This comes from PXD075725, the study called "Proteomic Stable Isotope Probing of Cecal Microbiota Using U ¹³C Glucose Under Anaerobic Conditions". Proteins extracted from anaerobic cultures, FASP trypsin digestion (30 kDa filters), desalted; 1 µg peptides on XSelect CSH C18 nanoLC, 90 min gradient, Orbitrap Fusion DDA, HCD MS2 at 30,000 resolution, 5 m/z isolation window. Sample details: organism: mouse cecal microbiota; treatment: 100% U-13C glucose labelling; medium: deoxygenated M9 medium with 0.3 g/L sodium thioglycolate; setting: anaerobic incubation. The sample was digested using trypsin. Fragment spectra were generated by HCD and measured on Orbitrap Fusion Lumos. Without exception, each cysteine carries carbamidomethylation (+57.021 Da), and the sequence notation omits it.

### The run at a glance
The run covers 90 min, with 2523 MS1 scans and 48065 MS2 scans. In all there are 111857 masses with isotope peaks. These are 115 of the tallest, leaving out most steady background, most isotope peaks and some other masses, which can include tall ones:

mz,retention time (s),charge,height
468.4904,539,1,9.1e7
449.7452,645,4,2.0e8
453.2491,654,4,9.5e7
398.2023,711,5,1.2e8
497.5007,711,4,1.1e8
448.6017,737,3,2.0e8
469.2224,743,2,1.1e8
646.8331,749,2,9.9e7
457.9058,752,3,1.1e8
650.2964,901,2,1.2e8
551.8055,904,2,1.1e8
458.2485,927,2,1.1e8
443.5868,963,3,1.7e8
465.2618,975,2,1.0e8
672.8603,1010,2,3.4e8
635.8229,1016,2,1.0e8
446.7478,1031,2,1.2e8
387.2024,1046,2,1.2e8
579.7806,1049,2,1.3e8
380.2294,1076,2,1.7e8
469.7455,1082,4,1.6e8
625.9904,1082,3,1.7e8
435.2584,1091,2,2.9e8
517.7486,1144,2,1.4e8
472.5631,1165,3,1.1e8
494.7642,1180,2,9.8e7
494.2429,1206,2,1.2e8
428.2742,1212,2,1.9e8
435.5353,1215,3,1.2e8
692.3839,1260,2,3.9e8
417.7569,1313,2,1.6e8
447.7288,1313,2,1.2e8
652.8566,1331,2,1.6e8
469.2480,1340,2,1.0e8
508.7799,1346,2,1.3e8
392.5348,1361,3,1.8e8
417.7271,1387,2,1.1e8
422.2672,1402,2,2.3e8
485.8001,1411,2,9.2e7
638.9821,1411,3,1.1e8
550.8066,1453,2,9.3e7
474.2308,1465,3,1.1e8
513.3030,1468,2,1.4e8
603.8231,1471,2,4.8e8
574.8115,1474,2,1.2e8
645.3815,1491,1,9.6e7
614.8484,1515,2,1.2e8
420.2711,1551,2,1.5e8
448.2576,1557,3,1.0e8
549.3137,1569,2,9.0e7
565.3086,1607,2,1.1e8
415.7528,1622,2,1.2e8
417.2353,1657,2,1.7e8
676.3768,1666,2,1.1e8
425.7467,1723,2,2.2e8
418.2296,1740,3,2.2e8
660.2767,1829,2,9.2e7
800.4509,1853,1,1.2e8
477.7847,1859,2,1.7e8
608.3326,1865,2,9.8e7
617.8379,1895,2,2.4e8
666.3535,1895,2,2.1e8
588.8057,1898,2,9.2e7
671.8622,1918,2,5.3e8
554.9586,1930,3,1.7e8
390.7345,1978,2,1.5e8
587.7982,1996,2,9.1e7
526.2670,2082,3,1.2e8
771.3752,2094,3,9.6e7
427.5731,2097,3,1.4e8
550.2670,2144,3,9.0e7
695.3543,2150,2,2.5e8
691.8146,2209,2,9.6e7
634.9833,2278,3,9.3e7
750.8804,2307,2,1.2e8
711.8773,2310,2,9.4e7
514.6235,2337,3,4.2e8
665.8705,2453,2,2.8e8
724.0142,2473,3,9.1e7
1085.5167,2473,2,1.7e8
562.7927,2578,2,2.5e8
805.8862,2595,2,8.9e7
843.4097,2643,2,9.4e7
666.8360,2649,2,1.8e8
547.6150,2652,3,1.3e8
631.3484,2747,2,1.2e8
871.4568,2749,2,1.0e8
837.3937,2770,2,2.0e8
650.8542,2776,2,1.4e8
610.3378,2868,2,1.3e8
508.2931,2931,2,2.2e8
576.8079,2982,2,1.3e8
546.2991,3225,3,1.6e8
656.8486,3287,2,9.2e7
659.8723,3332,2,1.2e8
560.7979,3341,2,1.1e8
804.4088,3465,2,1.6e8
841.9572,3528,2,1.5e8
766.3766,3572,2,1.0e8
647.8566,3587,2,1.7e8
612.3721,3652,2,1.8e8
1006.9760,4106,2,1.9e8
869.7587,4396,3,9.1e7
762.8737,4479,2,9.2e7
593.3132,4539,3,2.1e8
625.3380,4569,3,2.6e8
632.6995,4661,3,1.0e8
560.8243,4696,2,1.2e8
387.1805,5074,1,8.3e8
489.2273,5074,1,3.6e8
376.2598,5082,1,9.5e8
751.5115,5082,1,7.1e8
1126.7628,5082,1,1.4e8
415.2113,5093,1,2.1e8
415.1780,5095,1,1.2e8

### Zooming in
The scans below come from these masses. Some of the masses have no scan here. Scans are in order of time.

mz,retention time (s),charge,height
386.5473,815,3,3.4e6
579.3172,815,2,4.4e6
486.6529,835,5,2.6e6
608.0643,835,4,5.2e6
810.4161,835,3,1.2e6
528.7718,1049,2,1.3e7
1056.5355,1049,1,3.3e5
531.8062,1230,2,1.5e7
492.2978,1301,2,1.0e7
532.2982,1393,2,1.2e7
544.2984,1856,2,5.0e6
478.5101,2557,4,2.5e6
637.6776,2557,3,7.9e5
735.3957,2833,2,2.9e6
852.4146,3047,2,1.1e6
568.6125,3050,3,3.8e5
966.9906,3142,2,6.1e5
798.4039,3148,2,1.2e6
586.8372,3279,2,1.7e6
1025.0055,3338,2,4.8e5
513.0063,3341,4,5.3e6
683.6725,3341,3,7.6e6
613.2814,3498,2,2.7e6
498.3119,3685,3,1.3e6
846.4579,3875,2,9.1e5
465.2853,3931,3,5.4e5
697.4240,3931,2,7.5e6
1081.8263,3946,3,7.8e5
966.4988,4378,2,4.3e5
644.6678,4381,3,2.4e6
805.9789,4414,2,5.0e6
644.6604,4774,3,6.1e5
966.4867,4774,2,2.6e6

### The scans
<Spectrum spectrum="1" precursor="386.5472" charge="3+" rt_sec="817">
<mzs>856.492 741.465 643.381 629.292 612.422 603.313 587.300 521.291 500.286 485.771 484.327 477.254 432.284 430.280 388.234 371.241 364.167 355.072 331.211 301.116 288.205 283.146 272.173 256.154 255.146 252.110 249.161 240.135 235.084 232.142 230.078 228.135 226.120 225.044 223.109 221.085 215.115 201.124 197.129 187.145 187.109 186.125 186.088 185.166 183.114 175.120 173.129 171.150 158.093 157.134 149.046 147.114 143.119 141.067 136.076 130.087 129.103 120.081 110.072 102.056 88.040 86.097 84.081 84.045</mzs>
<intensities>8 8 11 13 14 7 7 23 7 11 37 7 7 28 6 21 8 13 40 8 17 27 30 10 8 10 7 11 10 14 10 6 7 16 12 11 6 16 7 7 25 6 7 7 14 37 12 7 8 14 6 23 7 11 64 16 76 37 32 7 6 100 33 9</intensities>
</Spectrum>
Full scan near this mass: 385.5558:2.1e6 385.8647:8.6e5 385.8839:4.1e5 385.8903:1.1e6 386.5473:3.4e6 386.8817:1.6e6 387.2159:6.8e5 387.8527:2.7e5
Peptide matches: {"NKDGVDVVVGR": 0.90}
Fragment annotation:
* 175.12 = y1
* 232.14 = y2
* 331.21 = y3
* 430.28 = y4
* 629.29 = b6
* 158.09 = y1-NH3
* 215.12 = y2-NH3
* 226.12 = b2-NH3
* 84.08 = Imm-K-NH3
* 88.04 = Imm-D

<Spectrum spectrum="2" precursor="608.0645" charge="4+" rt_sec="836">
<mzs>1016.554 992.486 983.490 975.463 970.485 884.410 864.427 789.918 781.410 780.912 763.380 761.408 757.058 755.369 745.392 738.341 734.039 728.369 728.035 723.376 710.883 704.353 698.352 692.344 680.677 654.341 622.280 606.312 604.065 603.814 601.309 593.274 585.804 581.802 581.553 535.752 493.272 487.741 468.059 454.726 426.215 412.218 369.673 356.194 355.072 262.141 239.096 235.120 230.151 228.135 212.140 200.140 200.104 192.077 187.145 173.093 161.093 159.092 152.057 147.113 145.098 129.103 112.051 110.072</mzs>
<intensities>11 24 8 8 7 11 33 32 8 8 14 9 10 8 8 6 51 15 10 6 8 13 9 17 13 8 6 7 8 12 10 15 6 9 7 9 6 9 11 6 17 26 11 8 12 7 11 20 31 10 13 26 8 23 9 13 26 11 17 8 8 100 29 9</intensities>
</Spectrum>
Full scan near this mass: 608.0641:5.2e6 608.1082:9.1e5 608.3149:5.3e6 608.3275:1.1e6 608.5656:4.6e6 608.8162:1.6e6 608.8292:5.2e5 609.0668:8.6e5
Peptide matches: {"TKPHCNIGTIGHVDHGKTTLTAA": 0.90}
Fragment annotation:
* 161.09 = y2
* 262.14 = y3
* 654.34 = y13 2+
* 710.88 = y14 2+
* 761.41 = y15 2+
* 789.92 = y16 2+
* 983.49 = y19 2+
* 734.04 = y21 3+
* 230.15 = b2
* 738.34 = b6
* 369.67 = b6 2+
* 426.22 = b7 2+
* 454.73 = b8 2+
* 723.38 = b20 3+
* 757.06 = b21 3+
* 780.91 = y16-H2O 2+
* 781.41 = y16-NH3 2+
* 212.14 = b2-H2O
* 603.81 = p-NH3 4+
* 622.28 = internal-PHCNI
* 110.07 = Imm-H
* 604.07 = p-NH3 4+ M+1

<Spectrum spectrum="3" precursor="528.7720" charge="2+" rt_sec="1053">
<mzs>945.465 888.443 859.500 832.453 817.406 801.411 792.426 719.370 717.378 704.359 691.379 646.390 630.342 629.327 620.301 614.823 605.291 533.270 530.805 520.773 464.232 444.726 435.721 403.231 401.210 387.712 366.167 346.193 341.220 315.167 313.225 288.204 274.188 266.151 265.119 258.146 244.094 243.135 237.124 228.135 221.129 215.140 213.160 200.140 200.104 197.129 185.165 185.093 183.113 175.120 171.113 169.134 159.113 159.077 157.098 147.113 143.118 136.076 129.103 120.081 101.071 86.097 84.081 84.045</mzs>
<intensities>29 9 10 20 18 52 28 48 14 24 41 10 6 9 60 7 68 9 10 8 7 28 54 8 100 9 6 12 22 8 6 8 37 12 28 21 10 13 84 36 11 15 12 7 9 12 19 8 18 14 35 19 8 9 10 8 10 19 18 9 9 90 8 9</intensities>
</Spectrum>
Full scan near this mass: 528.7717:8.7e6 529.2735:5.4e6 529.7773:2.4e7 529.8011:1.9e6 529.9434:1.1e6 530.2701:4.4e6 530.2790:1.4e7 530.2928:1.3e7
Peptide matches: {"TYTPQTFAK": 0.90}
Fragment annotation:
* 147.11 = y1
* 691.38 = y6
* 346.19 = y6 2+
* 792.43 = y7
* 265.12 = b2
* 366.17 = b3
* 129.10 = y1-H2O
* 200.14 = y2-H2O
* 387.71 = y7-H2O 2+
* 237.12 = a2
* 84.05 = Imm-Q-NH3
* 84.08 = Imm-K-NH3
* 101.07 = Imm-Q
* 120.08 = Imm-F
* 136.08 = Imm-Y

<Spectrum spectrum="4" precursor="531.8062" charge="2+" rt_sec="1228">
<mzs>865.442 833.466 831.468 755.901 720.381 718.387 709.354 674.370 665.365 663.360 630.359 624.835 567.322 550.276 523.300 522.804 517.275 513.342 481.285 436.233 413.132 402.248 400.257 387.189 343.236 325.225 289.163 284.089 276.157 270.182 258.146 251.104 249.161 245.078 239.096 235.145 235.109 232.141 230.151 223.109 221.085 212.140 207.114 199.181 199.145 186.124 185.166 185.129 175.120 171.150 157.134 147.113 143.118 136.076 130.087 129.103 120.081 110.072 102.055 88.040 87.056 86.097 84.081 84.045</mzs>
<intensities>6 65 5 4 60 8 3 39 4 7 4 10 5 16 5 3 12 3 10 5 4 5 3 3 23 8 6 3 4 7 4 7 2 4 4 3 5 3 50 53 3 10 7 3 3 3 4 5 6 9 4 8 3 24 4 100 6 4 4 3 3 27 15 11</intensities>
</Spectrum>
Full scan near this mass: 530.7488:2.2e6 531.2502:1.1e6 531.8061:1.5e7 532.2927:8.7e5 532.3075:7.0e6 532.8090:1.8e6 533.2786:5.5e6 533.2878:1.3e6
Peptide matches: {"TKIGINGFGR": 0.99}
Fragment annotation:
* 175.12 = y1
* 232.14 = y2
* 436.23 = y4
* 550.28 = y5
* 663.36 = y6
* 720.38 = y7
* 833.47 = y8
* 481.29 = y9 2+
* 230.15 = b2
* 343.24 = b3
* 400.26 = b4
* 513.34 = b5
* 212.14 = b2-H2O
* 325.23 = b3-H2O
* 522.80 = p-H2O 2+
* 523.30 = p-NH3 2+
* 84.08 = Imm-K-NH3
* 86.10 = Imm-L/I
* 87.06 = Imm-N
* 120.08 = Imm-F

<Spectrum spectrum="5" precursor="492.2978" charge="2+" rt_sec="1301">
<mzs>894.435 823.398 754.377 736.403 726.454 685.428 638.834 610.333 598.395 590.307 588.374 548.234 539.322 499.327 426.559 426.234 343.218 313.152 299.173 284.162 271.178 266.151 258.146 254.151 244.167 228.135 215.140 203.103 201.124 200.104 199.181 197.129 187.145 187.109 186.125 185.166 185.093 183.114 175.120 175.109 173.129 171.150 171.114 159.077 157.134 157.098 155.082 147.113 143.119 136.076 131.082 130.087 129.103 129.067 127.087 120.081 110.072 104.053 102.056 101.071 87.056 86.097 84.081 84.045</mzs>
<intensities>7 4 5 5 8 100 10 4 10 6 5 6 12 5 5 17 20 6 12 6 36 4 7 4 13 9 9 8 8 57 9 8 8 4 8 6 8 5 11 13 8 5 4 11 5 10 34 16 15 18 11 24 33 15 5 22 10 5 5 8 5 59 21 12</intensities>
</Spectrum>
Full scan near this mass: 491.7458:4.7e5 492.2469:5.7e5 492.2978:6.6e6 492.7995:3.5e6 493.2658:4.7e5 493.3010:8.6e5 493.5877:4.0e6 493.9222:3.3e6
Peptide matches: {"SAVQVAALPK": 0.99}
Fragment annotation:
* 147.11 = y1
* 244.17 = y2
* 499.33 = y5
* 598.40 = y6
* 726.45 = y7
* 159.08 = b2
* 258.15 = b3
* 129.10 = y1-H2O
* 130.09 = y1-NH3
* 131.08 = a2
* 84.05 = Imm-Q-NH3
* 84.08 = Imm-K-NH3
* 86.10 = Imm-L/I
* 101.07 = Imm-Q

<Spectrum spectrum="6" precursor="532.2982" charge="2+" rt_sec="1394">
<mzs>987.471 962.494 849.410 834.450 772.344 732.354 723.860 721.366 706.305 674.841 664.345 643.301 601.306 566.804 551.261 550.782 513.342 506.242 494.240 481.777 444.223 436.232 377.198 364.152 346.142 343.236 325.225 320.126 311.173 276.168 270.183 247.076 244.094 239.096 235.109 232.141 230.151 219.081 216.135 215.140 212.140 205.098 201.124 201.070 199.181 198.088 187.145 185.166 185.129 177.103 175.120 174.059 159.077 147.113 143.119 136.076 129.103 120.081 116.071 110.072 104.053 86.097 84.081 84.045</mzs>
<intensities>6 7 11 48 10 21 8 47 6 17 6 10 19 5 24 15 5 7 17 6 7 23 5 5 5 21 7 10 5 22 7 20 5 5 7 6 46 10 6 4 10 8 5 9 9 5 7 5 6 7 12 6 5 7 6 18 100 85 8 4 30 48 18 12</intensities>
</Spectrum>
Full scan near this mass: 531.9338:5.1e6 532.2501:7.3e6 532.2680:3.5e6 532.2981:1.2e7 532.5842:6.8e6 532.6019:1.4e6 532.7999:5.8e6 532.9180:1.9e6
Compared with scan 4, this peptide measures about 0.98 Da heavier. The peaks in common include scan 4's b2, b3, b5, y1, y2 and y4. Shifted by that mass, divided by the ion's charge: scan 4's y5 to 551.26, y6 to 664.35, y7 to 721.37, y8 to 834.45, y9 2+ to 481.78.
Peptide matches: {"TKIGIN[Deamidated]GFGR": 0.99}
Fragment annotation:
* 175.12 = y1
* 232.14 = y2
* 436.23 = y4
* 551.26 = y5
* 664.35 = y6
* 721.37 = y7
* 834.45 = y8
* 481.78 = y9 2+
* 230.15 = b2
* 343.24 = b3
* 513.34 = b5
* 212.14 = b2-H2O
* 325.23 = b3-H2O
* 177.10 = internal-GF-CO
* 205.10 = internal-GF
* 320.13 = internal-N[Deamidated]GF
* 84.08 = Imm-K-NH3
* 86.10 = Imm-L/I
* 120.08 = Imm-F

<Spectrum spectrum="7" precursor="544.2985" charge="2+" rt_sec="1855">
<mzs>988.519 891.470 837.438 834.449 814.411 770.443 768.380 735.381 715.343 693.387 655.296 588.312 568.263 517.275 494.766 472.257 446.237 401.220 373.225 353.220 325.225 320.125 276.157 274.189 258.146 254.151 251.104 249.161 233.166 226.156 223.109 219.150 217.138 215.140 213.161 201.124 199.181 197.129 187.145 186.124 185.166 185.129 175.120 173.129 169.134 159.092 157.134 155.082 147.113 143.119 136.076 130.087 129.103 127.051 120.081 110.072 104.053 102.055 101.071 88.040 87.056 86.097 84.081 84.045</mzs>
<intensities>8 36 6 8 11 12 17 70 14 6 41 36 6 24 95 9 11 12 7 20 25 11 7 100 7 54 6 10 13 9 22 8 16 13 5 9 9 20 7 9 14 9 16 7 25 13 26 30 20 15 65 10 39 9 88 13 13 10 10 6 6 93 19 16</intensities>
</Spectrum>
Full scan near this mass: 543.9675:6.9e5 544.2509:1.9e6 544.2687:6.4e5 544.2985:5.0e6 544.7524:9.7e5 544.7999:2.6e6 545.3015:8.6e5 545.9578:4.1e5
Peptide matches: {"VPGVFAAGDVR": 0.99}
Fragment annotation:
* 175.12 = y1
* 274.19 = y2
* 446.24 = y4
* 517.28 = y5
* 588.31 = y6
* 735.38 = y7
* 834.45 = y8
* 891.47 = y9
* 988.52 = y10
* 494.77 = y10 2+
* 197.13 = b2
* 254.15 = b3
* 353.22 = b4
* 814.41 = b9
* 169.13 = a2
* 226.16 = a3
* 325.23 = a4
* 155.08 = internal-PG
* 401.22 = internal-PGVF
* 472.26 = internal-PGVFA
* 88.04 = Imm-D
* 120.08 = Imm-F
Looks chimeric with: GDFLSYEEK, 2+, precursor 544.25. Ions: y1 147.11, y2 276.16, b3 320.13, y4 568.26, y5 655.30, y6 768.38

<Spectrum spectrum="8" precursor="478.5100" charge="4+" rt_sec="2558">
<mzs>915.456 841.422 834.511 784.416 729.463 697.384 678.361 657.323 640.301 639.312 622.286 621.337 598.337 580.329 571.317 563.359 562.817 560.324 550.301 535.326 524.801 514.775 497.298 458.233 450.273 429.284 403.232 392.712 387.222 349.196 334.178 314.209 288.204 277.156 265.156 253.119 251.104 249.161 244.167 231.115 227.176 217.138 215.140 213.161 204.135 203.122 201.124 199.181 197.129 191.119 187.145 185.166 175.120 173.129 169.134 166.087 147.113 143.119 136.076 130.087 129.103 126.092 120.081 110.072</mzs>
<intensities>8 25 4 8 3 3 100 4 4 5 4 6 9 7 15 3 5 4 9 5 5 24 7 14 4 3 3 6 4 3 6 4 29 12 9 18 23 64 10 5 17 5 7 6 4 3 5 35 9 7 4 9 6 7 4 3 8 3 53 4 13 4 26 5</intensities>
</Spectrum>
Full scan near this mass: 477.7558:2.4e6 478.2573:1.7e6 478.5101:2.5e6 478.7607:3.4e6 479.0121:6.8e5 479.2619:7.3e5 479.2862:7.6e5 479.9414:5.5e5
Peptide matches: {"ILNDGGSLIIMSHMGKPK": 0.99}
Fragment annotation:
* 147.11 = y1
* 244.17 = y2
* 429.28 = y4
* 560.32 = y5
* 697.38 = y6
* 349.20 = y6 2+
* 784.42 = y7
* 392.71 = y7 2+
* 915.46 = y8
* 458.23 = y8 2+
* 514.78 = y9 2+
* 571.32 = y10 2+
* 227.18 = b2
* 657.32 = b7
* 129.10 = y1-H2O
* 130.09 = y1-NH3
* 639.31 = b7-H2O
* 640.30 = b7-NH3
* 199.18 = a2
* 314.21 = internal-SLI
* 110.07 = Imm-H

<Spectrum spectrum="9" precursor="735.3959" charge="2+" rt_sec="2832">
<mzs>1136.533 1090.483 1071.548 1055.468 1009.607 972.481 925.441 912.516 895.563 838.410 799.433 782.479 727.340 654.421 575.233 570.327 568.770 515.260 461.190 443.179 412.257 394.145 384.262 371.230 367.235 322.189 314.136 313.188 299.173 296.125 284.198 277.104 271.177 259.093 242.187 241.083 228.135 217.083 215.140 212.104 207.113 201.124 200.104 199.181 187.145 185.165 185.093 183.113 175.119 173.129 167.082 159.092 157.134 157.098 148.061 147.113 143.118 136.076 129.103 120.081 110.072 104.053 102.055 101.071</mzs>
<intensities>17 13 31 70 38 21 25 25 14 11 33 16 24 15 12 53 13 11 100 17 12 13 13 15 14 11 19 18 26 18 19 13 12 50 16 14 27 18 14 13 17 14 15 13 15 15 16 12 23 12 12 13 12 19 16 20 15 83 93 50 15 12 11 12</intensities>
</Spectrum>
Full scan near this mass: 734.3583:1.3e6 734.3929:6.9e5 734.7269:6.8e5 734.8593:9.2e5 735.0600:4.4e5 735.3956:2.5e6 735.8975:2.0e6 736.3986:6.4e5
Peptide matches: {"LKELGLQLNPSEE": 0.99}
Fragment annotation:
* 148.06 = y1
* 277.10 = y2
* 461.19 = y4
* 575.23 = y5
* 242.19 = b2
* 371.23 = b3
* 654.42 = b6
* 782.48 = b7
* 895.56 = b8
* 1009.61 = b9
* 259.09 = y2-H2O
* 443.18 = y4-H2O
* 284.20 = internal-LGL
* 296.13 = internal-PSE-H2O
* 314.14 = internal-PSE
* 101.07 = Imm-Q
* 102.06 = Imm-E
Looks chimeric with: VGAALPMMTAEGYR, 2+, precursor 733.86. Ions: b2 157.10, y1 175.12, b3 228.14, b4 299.17, b5 412.26, y9 1055.47

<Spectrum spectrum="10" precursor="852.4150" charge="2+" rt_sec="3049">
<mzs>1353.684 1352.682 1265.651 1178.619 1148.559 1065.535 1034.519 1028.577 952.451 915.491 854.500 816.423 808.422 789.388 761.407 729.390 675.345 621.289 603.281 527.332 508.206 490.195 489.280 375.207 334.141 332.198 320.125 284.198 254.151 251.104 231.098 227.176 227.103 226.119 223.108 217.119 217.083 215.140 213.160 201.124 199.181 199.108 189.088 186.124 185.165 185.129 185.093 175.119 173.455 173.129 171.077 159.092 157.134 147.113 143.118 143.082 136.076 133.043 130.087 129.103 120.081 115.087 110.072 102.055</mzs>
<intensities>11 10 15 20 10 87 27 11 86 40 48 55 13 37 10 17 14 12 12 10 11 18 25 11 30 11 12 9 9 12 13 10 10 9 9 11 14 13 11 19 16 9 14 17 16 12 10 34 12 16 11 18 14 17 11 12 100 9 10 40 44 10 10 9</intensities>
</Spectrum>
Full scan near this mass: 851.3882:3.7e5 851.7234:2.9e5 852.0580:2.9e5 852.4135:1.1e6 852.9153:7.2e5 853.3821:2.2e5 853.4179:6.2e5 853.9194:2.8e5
Peptide matches: {"STYSSIIYNADNSIR": 0.99}
Fragment annotation:
* 175.12 = y1
* 489.28 = y4
* 675.35 = y6
* 789.39 = y7
* 952.45 = y8
* 1065.54 = y9
* 1178.62 = y10
* 1265.65 = y11
* 1352.68 = y12
* 189.09 = b2
* 171.08 = b2-H2O
* 334.14 = b3-H2O
* 508.21 = b5-H2O
* 621.29 = b6-H2O
* 136.08 = Imm-Y
* 1353.68 = y12 M+1

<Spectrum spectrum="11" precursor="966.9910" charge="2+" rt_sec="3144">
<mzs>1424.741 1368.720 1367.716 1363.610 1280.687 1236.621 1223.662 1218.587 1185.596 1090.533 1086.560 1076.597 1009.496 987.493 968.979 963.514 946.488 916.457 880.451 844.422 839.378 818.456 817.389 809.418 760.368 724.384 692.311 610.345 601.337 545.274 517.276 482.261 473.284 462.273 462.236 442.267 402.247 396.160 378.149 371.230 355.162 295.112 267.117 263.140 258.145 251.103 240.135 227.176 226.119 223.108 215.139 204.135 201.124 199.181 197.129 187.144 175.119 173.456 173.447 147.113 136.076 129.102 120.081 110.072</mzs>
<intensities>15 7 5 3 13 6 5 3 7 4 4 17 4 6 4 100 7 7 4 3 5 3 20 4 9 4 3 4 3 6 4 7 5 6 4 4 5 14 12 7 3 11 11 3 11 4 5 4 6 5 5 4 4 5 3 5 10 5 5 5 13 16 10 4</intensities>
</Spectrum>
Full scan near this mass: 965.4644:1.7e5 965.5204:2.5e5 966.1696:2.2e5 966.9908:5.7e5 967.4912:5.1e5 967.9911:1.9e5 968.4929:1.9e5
Peptide matches: not identified

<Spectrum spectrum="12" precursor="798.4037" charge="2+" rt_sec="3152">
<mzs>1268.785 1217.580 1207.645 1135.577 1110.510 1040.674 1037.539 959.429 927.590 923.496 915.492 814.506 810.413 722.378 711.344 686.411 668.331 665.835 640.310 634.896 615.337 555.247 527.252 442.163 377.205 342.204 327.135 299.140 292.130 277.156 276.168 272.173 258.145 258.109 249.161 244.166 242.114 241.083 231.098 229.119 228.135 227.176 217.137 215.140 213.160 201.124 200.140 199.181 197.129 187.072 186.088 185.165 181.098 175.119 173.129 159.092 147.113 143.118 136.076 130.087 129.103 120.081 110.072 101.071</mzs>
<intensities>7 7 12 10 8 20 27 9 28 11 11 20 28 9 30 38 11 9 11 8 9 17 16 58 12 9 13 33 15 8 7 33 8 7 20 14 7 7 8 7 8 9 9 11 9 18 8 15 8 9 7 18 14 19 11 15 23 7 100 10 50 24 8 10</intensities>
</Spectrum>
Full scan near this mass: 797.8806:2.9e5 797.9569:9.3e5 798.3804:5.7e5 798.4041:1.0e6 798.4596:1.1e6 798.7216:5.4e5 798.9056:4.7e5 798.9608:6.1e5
Peptide matches: {"GTTEGINLVASSFGSR": 0.90}
Fragment annotation:
* 175.12 = y1
* 640.31 = y6
* 711.34 = y7
* 810.41 = y8
* 923.50 = y9
* 1037.54 = y10
* 1207.65 = y12
* 242.11 = b3-H2O
* 120.08 = Imm-F

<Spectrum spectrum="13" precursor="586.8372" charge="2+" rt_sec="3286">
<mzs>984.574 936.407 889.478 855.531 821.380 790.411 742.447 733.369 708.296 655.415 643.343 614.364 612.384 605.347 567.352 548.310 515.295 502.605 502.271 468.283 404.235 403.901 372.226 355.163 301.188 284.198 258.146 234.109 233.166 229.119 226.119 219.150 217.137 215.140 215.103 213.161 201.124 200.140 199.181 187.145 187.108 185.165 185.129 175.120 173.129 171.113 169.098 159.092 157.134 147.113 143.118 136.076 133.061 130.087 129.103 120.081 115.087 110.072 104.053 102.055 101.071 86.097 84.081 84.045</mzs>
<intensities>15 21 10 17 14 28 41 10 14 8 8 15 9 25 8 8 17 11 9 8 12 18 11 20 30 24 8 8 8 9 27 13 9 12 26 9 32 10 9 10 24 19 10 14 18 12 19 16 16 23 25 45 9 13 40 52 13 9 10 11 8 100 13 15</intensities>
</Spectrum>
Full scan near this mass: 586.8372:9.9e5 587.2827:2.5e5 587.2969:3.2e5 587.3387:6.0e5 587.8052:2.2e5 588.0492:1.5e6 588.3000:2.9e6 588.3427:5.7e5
Peptide matches: {"GLLVFDGVAPGK": 0.99}
Fragment annotation:
* 147.11 = y1
* 301.19 = y3
* 372.23 = y4
* 643.34 = y7
* 790.41 = y8
* 889.48 = y9
* 171.11 = b2
* 284.20 = b3
* 129.10 = y1-H2O
* 130.09 = y1-NH3
* 187.11 = y2-NH3
* 143.12 = a2
* 226.12 = internal-APG
* 84.08 = Imm-K-NH3
* 86.10 = Imm-L/I
* 120.08 = Imm-F

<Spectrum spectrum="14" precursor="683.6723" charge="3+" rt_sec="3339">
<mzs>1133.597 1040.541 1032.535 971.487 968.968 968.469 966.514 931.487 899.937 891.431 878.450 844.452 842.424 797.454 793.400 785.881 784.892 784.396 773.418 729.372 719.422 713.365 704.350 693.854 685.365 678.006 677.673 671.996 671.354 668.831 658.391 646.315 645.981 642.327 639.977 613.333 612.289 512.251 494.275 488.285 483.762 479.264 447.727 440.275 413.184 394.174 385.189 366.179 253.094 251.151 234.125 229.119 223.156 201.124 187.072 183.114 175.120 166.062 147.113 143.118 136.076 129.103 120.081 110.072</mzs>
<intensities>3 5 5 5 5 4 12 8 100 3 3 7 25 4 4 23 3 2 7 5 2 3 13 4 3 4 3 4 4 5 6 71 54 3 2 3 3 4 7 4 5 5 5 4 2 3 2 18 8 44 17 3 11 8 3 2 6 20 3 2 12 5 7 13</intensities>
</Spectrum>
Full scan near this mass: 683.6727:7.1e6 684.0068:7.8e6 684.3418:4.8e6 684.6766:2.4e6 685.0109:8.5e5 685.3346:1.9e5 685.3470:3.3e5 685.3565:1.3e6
Peptide matches: {"IHDLYALAEEERDFATR": 0.99}
Fragment annotation:
* 175.12 = y1
* 494.28 = y4
* 447.73 = y7 2+
* 512.25 = y8 2+
* 612.29 = y10 2+
* 668.83 = y11 2+
* 704.35 = y12 2+
* 785.88 = y13 2+
* 842.42 = y14 2+
* 899.94 = y15 2+
* 968.47 = y16 2+
* 645.98 = y16 3+
* 251.15 = b2
* 366.18 = b3
* 479.26 = b4
* 642.33 = b5
* 713.37 = b6
* 891.43 = y15-NH3 2+
* 223.16 = a2
* 677.67 = p-H2O 3+
* 678.01 = p-NH3 3+
* 201.12 = internal-DL-CO
* 229.12 = internal-DL
* 253.09 = internal-HD
* 110.07 = Imm-H
* 120.08 = Imm-F
* 136.08 = Imm-Y
* 646.32 = y16 3+ M+1
* 968.97 = y16 2+ M+1

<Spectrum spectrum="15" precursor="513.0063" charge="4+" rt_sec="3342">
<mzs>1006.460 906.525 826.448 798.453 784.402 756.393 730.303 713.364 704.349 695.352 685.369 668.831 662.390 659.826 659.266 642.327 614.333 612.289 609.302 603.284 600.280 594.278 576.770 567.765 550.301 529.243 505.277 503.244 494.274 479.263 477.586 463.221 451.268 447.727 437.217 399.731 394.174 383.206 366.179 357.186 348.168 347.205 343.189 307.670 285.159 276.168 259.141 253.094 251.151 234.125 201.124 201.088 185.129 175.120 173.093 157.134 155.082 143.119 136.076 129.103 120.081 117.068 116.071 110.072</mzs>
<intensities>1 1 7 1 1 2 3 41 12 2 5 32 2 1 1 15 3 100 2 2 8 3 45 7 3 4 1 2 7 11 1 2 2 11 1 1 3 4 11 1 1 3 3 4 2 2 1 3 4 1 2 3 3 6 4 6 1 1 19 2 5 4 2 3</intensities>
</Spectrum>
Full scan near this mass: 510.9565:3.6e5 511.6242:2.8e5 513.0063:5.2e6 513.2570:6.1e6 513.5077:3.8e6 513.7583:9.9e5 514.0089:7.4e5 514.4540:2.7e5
Same neutral mass as scan 14, at another charge and at about the same time. Shared peaks include scan 14's b5, b6, y1, y4, y7 2+, y10 2+, y11 2+ and y12 2+.
Peptide matches: {"IHDLYALAEEERDFATR": 0.99}
Fragment annotation:
* 175.12 = y1
* 276.17 = y2
* 347.21 = y3
* 494.27 = y4
* 609.30 = y5
* 383.21 = y6 2+
* 447.73 = y7 2+
* 576.77 = y9 2+
* 612.29 = y10 2+
* 668.83 = y11 2+
* 704.35 = y12 2+
* 251.15 = b2
* 366.18 = b3
* 479.26 = b4
* 642.33 = b5
* 713.36 = b6
* 357.19 = b6 2+
* 826.45 = b7
* 259.14 = y2-NH3
* 1006.46 = y8-NH3
* 503.24 = y8-H2O 2+
* 567.77 = y9-H2O 2+
* 603.28 = y10-H2O 2+
* 659.83 = y11-H2O 2+
* 348.17 = b3-H2O
* 695.35 = b6-H2O
* 451.27 = a4
* 614.33 = a5
* 685.37 = a6
* 798.45 = a7
* 155.08 = internal-AT-H2O
* 157.13 = internal-AL-CO
* 173.09 = internal-AT
* 185.13 = internal-AL
* 201.09 = internal-AE
* 253.09 = internal-HD
* 463.22 = internal-DLYA
* 529.24 = internal-HDLY
* 110.07 = Imm-H
* 120.08 = Imm-F
* 136.08 = Imm-Y

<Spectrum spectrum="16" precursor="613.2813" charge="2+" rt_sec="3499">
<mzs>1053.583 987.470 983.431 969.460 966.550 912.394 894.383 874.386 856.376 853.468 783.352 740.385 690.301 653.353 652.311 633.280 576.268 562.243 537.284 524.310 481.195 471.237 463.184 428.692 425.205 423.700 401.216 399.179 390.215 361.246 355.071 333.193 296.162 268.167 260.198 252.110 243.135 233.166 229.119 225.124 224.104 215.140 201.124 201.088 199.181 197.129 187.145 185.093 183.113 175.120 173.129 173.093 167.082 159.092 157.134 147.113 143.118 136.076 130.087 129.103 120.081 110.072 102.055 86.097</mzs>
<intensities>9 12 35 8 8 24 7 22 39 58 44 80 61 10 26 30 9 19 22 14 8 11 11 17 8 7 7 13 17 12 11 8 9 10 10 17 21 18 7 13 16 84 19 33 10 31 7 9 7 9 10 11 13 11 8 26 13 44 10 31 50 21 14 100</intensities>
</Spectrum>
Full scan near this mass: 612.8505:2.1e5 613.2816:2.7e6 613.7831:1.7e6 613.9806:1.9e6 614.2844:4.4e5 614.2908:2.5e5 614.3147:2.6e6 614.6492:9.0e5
Peptide matches: {"ELAEMDFGWK": 0.99}
Fragment annotation:
* 147.11 = y1
* 333.19 = y2
* 390.22 = y3
* 537.28 = y4
* 652.31 = y5
* 783.35 = y6
* 912.39 = y7
* 983.43 = y8
* 243.14 = b2
* 129.10 = y1-H2O
* 130.09 = y1-NH3
* 894.38 = y7-H2O
* 225.12 = b2-H2O
* 296.16 = b3-H2O
* 425.21 = b4-H2O
* 102.06 = a1
* 215.14 = a2
* 86.10 = Imm-L/I
* 120.08 = Imm-F
* 159.09 = Imm-W
Looks chimeric with: HNFYAGPSILSEYTIK, 3+, precursor 613.98. Ions: b2 252.11, y2 260.20, y3 361.25, b3 399.18, y4 524.31, b4 562.24, b5 633.28, y5 653.35, b6 690.30, y6 740.39, y7 853.47, b8 874.39, y8 966.55, b9 987.47, y9 1053.58

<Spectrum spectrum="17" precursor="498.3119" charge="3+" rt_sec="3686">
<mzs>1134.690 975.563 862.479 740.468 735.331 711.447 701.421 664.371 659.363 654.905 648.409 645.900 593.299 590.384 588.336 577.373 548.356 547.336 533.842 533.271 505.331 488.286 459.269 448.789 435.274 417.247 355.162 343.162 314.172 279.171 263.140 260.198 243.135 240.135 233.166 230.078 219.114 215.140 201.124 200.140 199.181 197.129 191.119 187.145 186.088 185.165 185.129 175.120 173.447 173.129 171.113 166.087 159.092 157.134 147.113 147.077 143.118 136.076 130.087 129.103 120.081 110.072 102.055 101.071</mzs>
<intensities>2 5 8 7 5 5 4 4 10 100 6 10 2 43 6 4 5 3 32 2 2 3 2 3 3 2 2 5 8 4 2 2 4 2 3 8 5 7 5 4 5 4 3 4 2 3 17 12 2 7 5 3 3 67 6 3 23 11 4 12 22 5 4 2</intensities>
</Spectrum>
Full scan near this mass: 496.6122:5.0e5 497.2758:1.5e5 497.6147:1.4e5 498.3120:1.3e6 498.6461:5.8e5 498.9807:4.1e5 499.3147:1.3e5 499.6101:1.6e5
Peptide matches: {"AIELGIRPILLER": 0.99}
Fragment annotation:
* 175.12 = y1
* 417.25 = y3
* 740.47 = y6
* 448.79 = y7 2+
* 505.33 = y8 2+
* 533.84 = y9 2+
* 590.38 = y10 2+
* 654.91 = y11 2+
* 711.45 = y12 2+
* 185.13 = b2
* 314.17 = b3
* 645.90 = y11-H2O 2+
* 157.13 = a2
* 143.12 = internal-LG-CO
* 171.11 = internal-LG
* 215.14 = internal-IE-CO
* 243.14 = internal-IE
* 102.06 = Imm-E

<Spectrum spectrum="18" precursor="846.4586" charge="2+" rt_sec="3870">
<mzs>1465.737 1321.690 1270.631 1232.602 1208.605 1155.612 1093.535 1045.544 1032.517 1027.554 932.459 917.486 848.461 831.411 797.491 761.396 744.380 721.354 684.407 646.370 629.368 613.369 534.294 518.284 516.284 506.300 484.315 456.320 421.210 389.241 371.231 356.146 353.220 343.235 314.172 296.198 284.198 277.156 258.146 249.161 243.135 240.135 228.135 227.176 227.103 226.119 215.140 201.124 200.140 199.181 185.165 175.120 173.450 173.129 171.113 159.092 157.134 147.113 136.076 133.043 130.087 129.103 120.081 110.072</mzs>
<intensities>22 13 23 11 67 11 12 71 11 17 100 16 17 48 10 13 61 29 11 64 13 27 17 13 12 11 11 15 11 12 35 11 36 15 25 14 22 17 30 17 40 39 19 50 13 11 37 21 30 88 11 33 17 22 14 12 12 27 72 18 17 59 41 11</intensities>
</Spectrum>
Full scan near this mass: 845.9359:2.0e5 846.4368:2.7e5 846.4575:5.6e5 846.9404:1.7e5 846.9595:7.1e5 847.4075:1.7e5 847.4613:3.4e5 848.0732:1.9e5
Peptide matches: {"LLGSLYITSPEELEK": 0.99}
Fragment annotation:
* 147.11 = y1
* 389.24 = y3
* 518.28 = y4
* 744.38 = y6
* 831.41 = y7
* 932.46 = y8
* 1045.54 = y9
* 1208.61 = y10
* 1321.69 = y11
* 1465.74 = y13
* 227.18 = b2
* 284.20 = b3
* 371.23 = b4
* 484.32 = b5
* 129.10 = y1-H2O
* 130.09 = y1-NH3
* 258.15 = y2-H2O
* 353.22 = b4-H2O
* 629.37 = b6-H2O
* 199.18 = a2
* 343.24 = a4
* 456.32 = a5
* 171.11 = internal-LG
* 173.13 = internal-SL-CO
* 201.12 = internal-SL
* 215.14 = internal-IT
* 227.10 = internal-PE
* 243.14 = internal-EL
* 249.16 = internal-LY-CO
* 277.16 = internal-LY
* 356.15 = internal-PEE
* 421.21 = internal-GSLY
* 136.08 = Imm-Y

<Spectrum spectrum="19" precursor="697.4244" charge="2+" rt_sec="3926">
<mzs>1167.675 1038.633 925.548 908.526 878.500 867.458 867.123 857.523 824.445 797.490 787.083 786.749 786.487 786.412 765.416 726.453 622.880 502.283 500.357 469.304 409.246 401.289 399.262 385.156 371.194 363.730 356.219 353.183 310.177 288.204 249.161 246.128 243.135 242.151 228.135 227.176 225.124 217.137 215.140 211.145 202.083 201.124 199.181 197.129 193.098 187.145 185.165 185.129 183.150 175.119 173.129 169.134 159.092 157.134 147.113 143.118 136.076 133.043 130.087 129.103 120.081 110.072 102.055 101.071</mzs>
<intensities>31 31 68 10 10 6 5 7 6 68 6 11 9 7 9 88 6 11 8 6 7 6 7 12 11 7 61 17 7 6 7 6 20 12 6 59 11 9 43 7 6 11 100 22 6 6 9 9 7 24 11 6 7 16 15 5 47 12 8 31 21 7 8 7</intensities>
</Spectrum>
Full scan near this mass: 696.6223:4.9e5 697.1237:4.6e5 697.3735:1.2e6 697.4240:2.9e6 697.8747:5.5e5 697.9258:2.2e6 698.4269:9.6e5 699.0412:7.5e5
Peptide matches: {"LIEIQAPEVILR": 0.99}
Fragment annotation:
* 175.12 = y1
* 288.20 = y2
* 401.29 = y3
* 500.36 = y4
* 726.45 = y6
* 363.73 = y6 2+
* 797.49 = y7
* 925.55 = y8
* 1038.63 = y9
* 1167.68 = y10
* 227.18 = b2
* 356.22 = b3
* 469.30 = b4
* 908.53 = y8-NH3
* 199.18 = a2
* 215.14 = internal-IE-CO
* 225.12 = internal-IE-H2O
* 242.15 = internal-IQ
* 243.14 = internal-IE
* 353.18 = internal-EIQ-H2O
* 371.19 = internal-EIQ
* 101.07 = Imm-Q
* 102.06 = Imm-E

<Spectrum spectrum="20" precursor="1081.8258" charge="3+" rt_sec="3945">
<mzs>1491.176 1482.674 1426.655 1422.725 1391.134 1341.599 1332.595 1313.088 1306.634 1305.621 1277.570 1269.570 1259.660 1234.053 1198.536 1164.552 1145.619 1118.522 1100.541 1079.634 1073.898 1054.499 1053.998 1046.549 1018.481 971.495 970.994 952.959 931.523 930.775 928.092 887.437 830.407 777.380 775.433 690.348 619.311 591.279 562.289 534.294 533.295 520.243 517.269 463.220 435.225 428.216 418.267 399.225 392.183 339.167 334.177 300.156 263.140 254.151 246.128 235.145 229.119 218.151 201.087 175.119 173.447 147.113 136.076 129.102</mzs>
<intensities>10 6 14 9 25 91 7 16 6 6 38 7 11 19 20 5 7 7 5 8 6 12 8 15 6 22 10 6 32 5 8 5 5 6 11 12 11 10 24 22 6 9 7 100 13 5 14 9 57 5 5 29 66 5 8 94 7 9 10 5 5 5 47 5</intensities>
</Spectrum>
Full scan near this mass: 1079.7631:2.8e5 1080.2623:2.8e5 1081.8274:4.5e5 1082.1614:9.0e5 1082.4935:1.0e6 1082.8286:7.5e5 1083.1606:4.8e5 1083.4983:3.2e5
Peptide matches: {"YVEAVGASACEAMMSTYYNVDGVNKDSIAK": 0.99}
Fragment annotation:
* 147.11 = y1
* 218.15 = y2
* 418.27 = y4
* 533.30 = y5
* 775.43 = y7
* 931.52 = y9
* 1046.55 = y10
* 1145.62 = y11
* 1259.66 = y12
* 1422.73 = y13
* 887.44 = y16 2+
* 952.96 = y17 2+
* 1018.48 = y18 2+
* 1054.00 = y19 2+
* 1118.52 = y20 2+
* 1198.54 = y21 2+
* 1234.05 = y22 2+
* 1277.57 = y23 2+
* 1313.09 = y24 2+
* 1341.60 = y25 2+
* 1391.13 = y26 2+
* 1426.66 = y27 2+
* 1491.18 = y28 2+
* 263.14 = b2
* 392.18 = b3
* 463.22 = b4
* 562.29 = b5
* 619.31 = b6
* 690.35 = b7
* 777.38 = b8
* 129.10 = y1-H2O
* 1332.60 = y25-H2O 2+
* 1482.67 = y28-NH3 2+
* 830.41 = b9-H2O
* 235.15 = a2
* 435.23 = a4
* 534.29 = a5
* 201.09 = internal-EA
* 229.12 = internal-VE
* 300.16 = internal-VEA
* 399.23 = internal-VEAV
* 136.08 = Imm-Y
* 1054.50 = y19 2+ M+1

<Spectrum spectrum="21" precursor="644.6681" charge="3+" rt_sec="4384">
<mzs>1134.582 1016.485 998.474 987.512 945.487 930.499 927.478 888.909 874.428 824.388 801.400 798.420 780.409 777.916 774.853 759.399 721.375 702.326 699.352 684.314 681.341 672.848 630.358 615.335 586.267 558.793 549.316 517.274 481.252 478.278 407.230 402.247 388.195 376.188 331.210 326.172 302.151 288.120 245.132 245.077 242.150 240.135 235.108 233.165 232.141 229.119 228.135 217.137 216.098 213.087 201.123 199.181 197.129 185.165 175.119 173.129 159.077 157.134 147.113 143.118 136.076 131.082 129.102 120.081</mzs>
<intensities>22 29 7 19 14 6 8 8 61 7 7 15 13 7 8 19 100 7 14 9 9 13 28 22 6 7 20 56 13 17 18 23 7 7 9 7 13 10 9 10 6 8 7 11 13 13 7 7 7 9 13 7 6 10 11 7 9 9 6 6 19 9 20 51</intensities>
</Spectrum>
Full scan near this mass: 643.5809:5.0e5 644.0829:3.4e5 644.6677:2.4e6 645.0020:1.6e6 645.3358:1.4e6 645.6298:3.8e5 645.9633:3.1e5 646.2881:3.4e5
Peptide matches: {"EKAPCIVFIDEIDAVGR": 0.99}
Fragment annotation:
* 175.12 = y1
* 232.14 = y2
* 331.21 = y3
* 402.25 = y4
* 517.27 = y5
* 630.36 = y6
* 759.40 = y7
* 874.43 = y8
* 987.51 = y9
* 1134.58 = y10
* 586.27 = b5
* 699.35 = b6
* 798.42 = b7
* 945.49 = b8
* 801.40 = b14 2+
* 558.79 = y10-H2O 2+
* 240.14 = b2-H2O
* 681.34 = b6-H2O
* 780.41 = b7-H2O
* 927.48 = b8-H2O
* 201.12 = internal-ID-CO
* 228.14 = internal-AVG
* 229.12 = internal-ID
* 245.08 = internal-DE
* 376.19 = internal-FID
* 120.08 = Imm-F

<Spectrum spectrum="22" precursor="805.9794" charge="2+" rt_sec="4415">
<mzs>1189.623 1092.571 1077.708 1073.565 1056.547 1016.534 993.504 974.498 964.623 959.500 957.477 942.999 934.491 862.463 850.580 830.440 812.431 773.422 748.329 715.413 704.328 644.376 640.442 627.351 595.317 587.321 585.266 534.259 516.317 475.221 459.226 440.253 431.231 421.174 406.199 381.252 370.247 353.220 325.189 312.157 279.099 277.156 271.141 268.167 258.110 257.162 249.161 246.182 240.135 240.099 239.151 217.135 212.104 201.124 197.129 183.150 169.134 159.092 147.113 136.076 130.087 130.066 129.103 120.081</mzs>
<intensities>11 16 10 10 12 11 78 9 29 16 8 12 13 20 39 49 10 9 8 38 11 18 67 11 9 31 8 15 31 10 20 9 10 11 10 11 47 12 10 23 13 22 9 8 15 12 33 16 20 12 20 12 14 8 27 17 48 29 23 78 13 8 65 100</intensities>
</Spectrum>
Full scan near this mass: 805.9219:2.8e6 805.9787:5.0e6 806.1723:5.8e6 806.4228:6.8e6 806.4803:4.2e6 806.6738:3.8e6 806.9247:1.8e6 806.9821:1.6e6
Peptide matches: {"LYEQINPIPGLILK": 0.99}
Fragment annotation:
* 147.11 = y1
* 640.44 = y6
* 850.58 = y8
* 964.62 = y9
* 1077.71 = y10
* 277.16 = b2
* 406.20 = b3
* 534.26 = b4
* 129.10 = y1-H2O
* 130.09 = y1-NH3
* 249.16 = a2
* 268.17 = internal-IPG
* 325.19 = internal-INP
* 381.25 = internal-IPGL
* 421.17 = internal-YEQ
* 136.08 = Imm-Y

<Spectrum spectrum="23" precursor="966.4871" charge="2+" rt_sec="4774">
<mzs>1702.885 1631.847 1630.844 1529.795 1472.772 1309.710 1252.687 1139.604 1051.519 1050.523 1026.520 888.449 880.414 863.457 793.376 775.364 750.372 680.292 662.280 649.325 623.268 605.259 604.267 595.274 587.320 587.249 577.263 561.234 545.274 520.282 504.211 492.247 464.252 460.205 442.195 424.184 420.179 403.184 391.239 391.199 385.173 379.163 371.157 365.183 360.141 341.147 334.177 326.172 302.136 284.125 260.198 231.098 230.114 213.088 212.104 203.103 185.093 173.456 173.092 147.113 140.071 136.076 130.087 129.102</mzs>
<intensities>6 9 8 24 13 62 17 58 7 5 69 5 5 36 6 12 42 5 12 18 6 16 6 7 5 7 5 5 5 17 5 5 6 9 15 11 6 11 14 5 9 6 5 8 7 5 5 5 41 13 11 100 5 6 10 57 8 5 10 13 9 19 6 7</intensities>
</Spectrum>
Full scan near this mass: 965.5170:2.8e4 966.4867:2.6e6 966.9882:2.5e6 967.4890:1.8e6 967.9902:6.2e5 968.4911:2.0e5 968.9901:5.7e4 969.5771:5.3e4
Peptide matches: {"TEATGYGLLYITEELMK": 0.98}
Fragment annotation:
* 147.11 = y1
* 391.24 = y3
* 520.28 = y4
* 649.33 = y5
* 750.37 = y6
* 863.46 = y7
* 1026.52 = y8
* 1139.60 = y9
* 1252.69 = y10
* 1309.71 = y11
* 1472.77 = y12
* 1529.80 = y13
* 1630.84 = y14
* 231.10 = b2
* 302.14 = b3
* 403.18 = b4
* 460.21 = b5
* 623.27 = b6
* 680.29 = b7
* 793.38 = b8
* 129.10 = y1-H2O
* 130.09 = y1-NH3
* 213.09 = b2-H2O
* 284.13 = b3-H2O
* 385.17 = b4-H2O
* 442.20 = b5-H2O
* 605.26 = b6-H2O
* 662.28 = b7-H2O
* 775.36 = b8-H2O
* 888.45 = b9-H2O
* 1051.52 = b10-H2O
* 203.10 = a2
* 595.27 = a6
* 173.09 = internal-AT
* 212.10 = internal-ATG-H2O
* 230.11 = internal-ATG
* 334.18 = internal-YGL
* 360.14 = internal-TEE
* 379.16 = internal-TGYG
* 391.20 = internal-GYGL
* 136.08 = Imm-Y
* 1631.85 = y14 M+1

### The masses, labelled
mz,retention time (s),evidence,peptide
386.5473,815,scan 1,NKDGVDVVVGR
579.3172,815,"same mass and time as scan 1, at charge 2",NKDGVDVVVGR
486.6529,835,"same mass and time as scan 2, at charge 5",TKPHCNIGTIGHVDHGKTTLTAA
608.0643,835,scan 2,TKPHCNIGTIGHVDHGKTTLTAA
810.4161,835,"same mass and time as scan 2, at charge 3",TKPHCNIGTIGHVDHGKTTLTAA
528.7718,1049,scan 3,TYTPQTFAK
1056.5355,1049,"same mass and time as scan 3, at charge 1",TYTPQTFAK
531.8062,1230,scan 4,TKIGINGFGR
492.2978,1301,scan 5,SAVQVAALPK
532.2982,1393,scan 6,TKIGIN[Deamidated]GFGR
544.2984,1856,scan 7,VPGVFAAGDVR
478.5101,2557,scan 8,ILNDGGSLIIMSHMGKPK
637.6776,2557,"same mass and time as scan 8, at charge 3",ILNDGGSLIIMSHMGKPK
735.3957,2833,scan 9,LKELGLQLNPSEE
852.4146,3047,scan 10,STYSSIIYNADNSIR
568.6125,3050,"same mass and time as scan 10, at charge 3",STYSSIIYNADNSIR
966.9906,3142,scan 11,not assigned
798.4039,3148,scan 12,GTTEGINLVASSFGSR
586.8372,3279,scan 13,GLLVFDGVAPGK
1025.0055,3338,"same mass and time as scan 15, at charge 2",IHDLYALAEEERDFATR
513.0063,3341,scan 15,IHDLYALAEEERDFATR
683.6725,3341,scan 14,IHDLYALAEEERDFATR
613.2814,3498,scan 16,ELAEMDFGWK
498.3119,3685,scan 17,AIELGIRPILLER
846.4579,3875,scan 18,LLGSLYITSPEELEK
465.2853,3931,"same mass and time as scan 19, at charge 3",LIEIQAPEVILR
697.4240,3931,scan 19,LIEIQAPEVILR
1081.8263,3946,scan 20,YVEAVGASACEAMMSTYYNVDGVNKDSIAK
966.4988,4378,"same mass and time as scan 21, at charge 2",EKAPCIVFIDEIDAVGR
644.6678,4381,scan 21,EKAPCIVFIDEIDAVGR
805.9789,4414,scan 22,LYEQINPIPGLILK
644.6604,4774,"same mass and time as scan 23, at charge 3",TEATGYGLLYITEELMK
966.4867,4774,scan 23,TEATGYGLLYITEELMK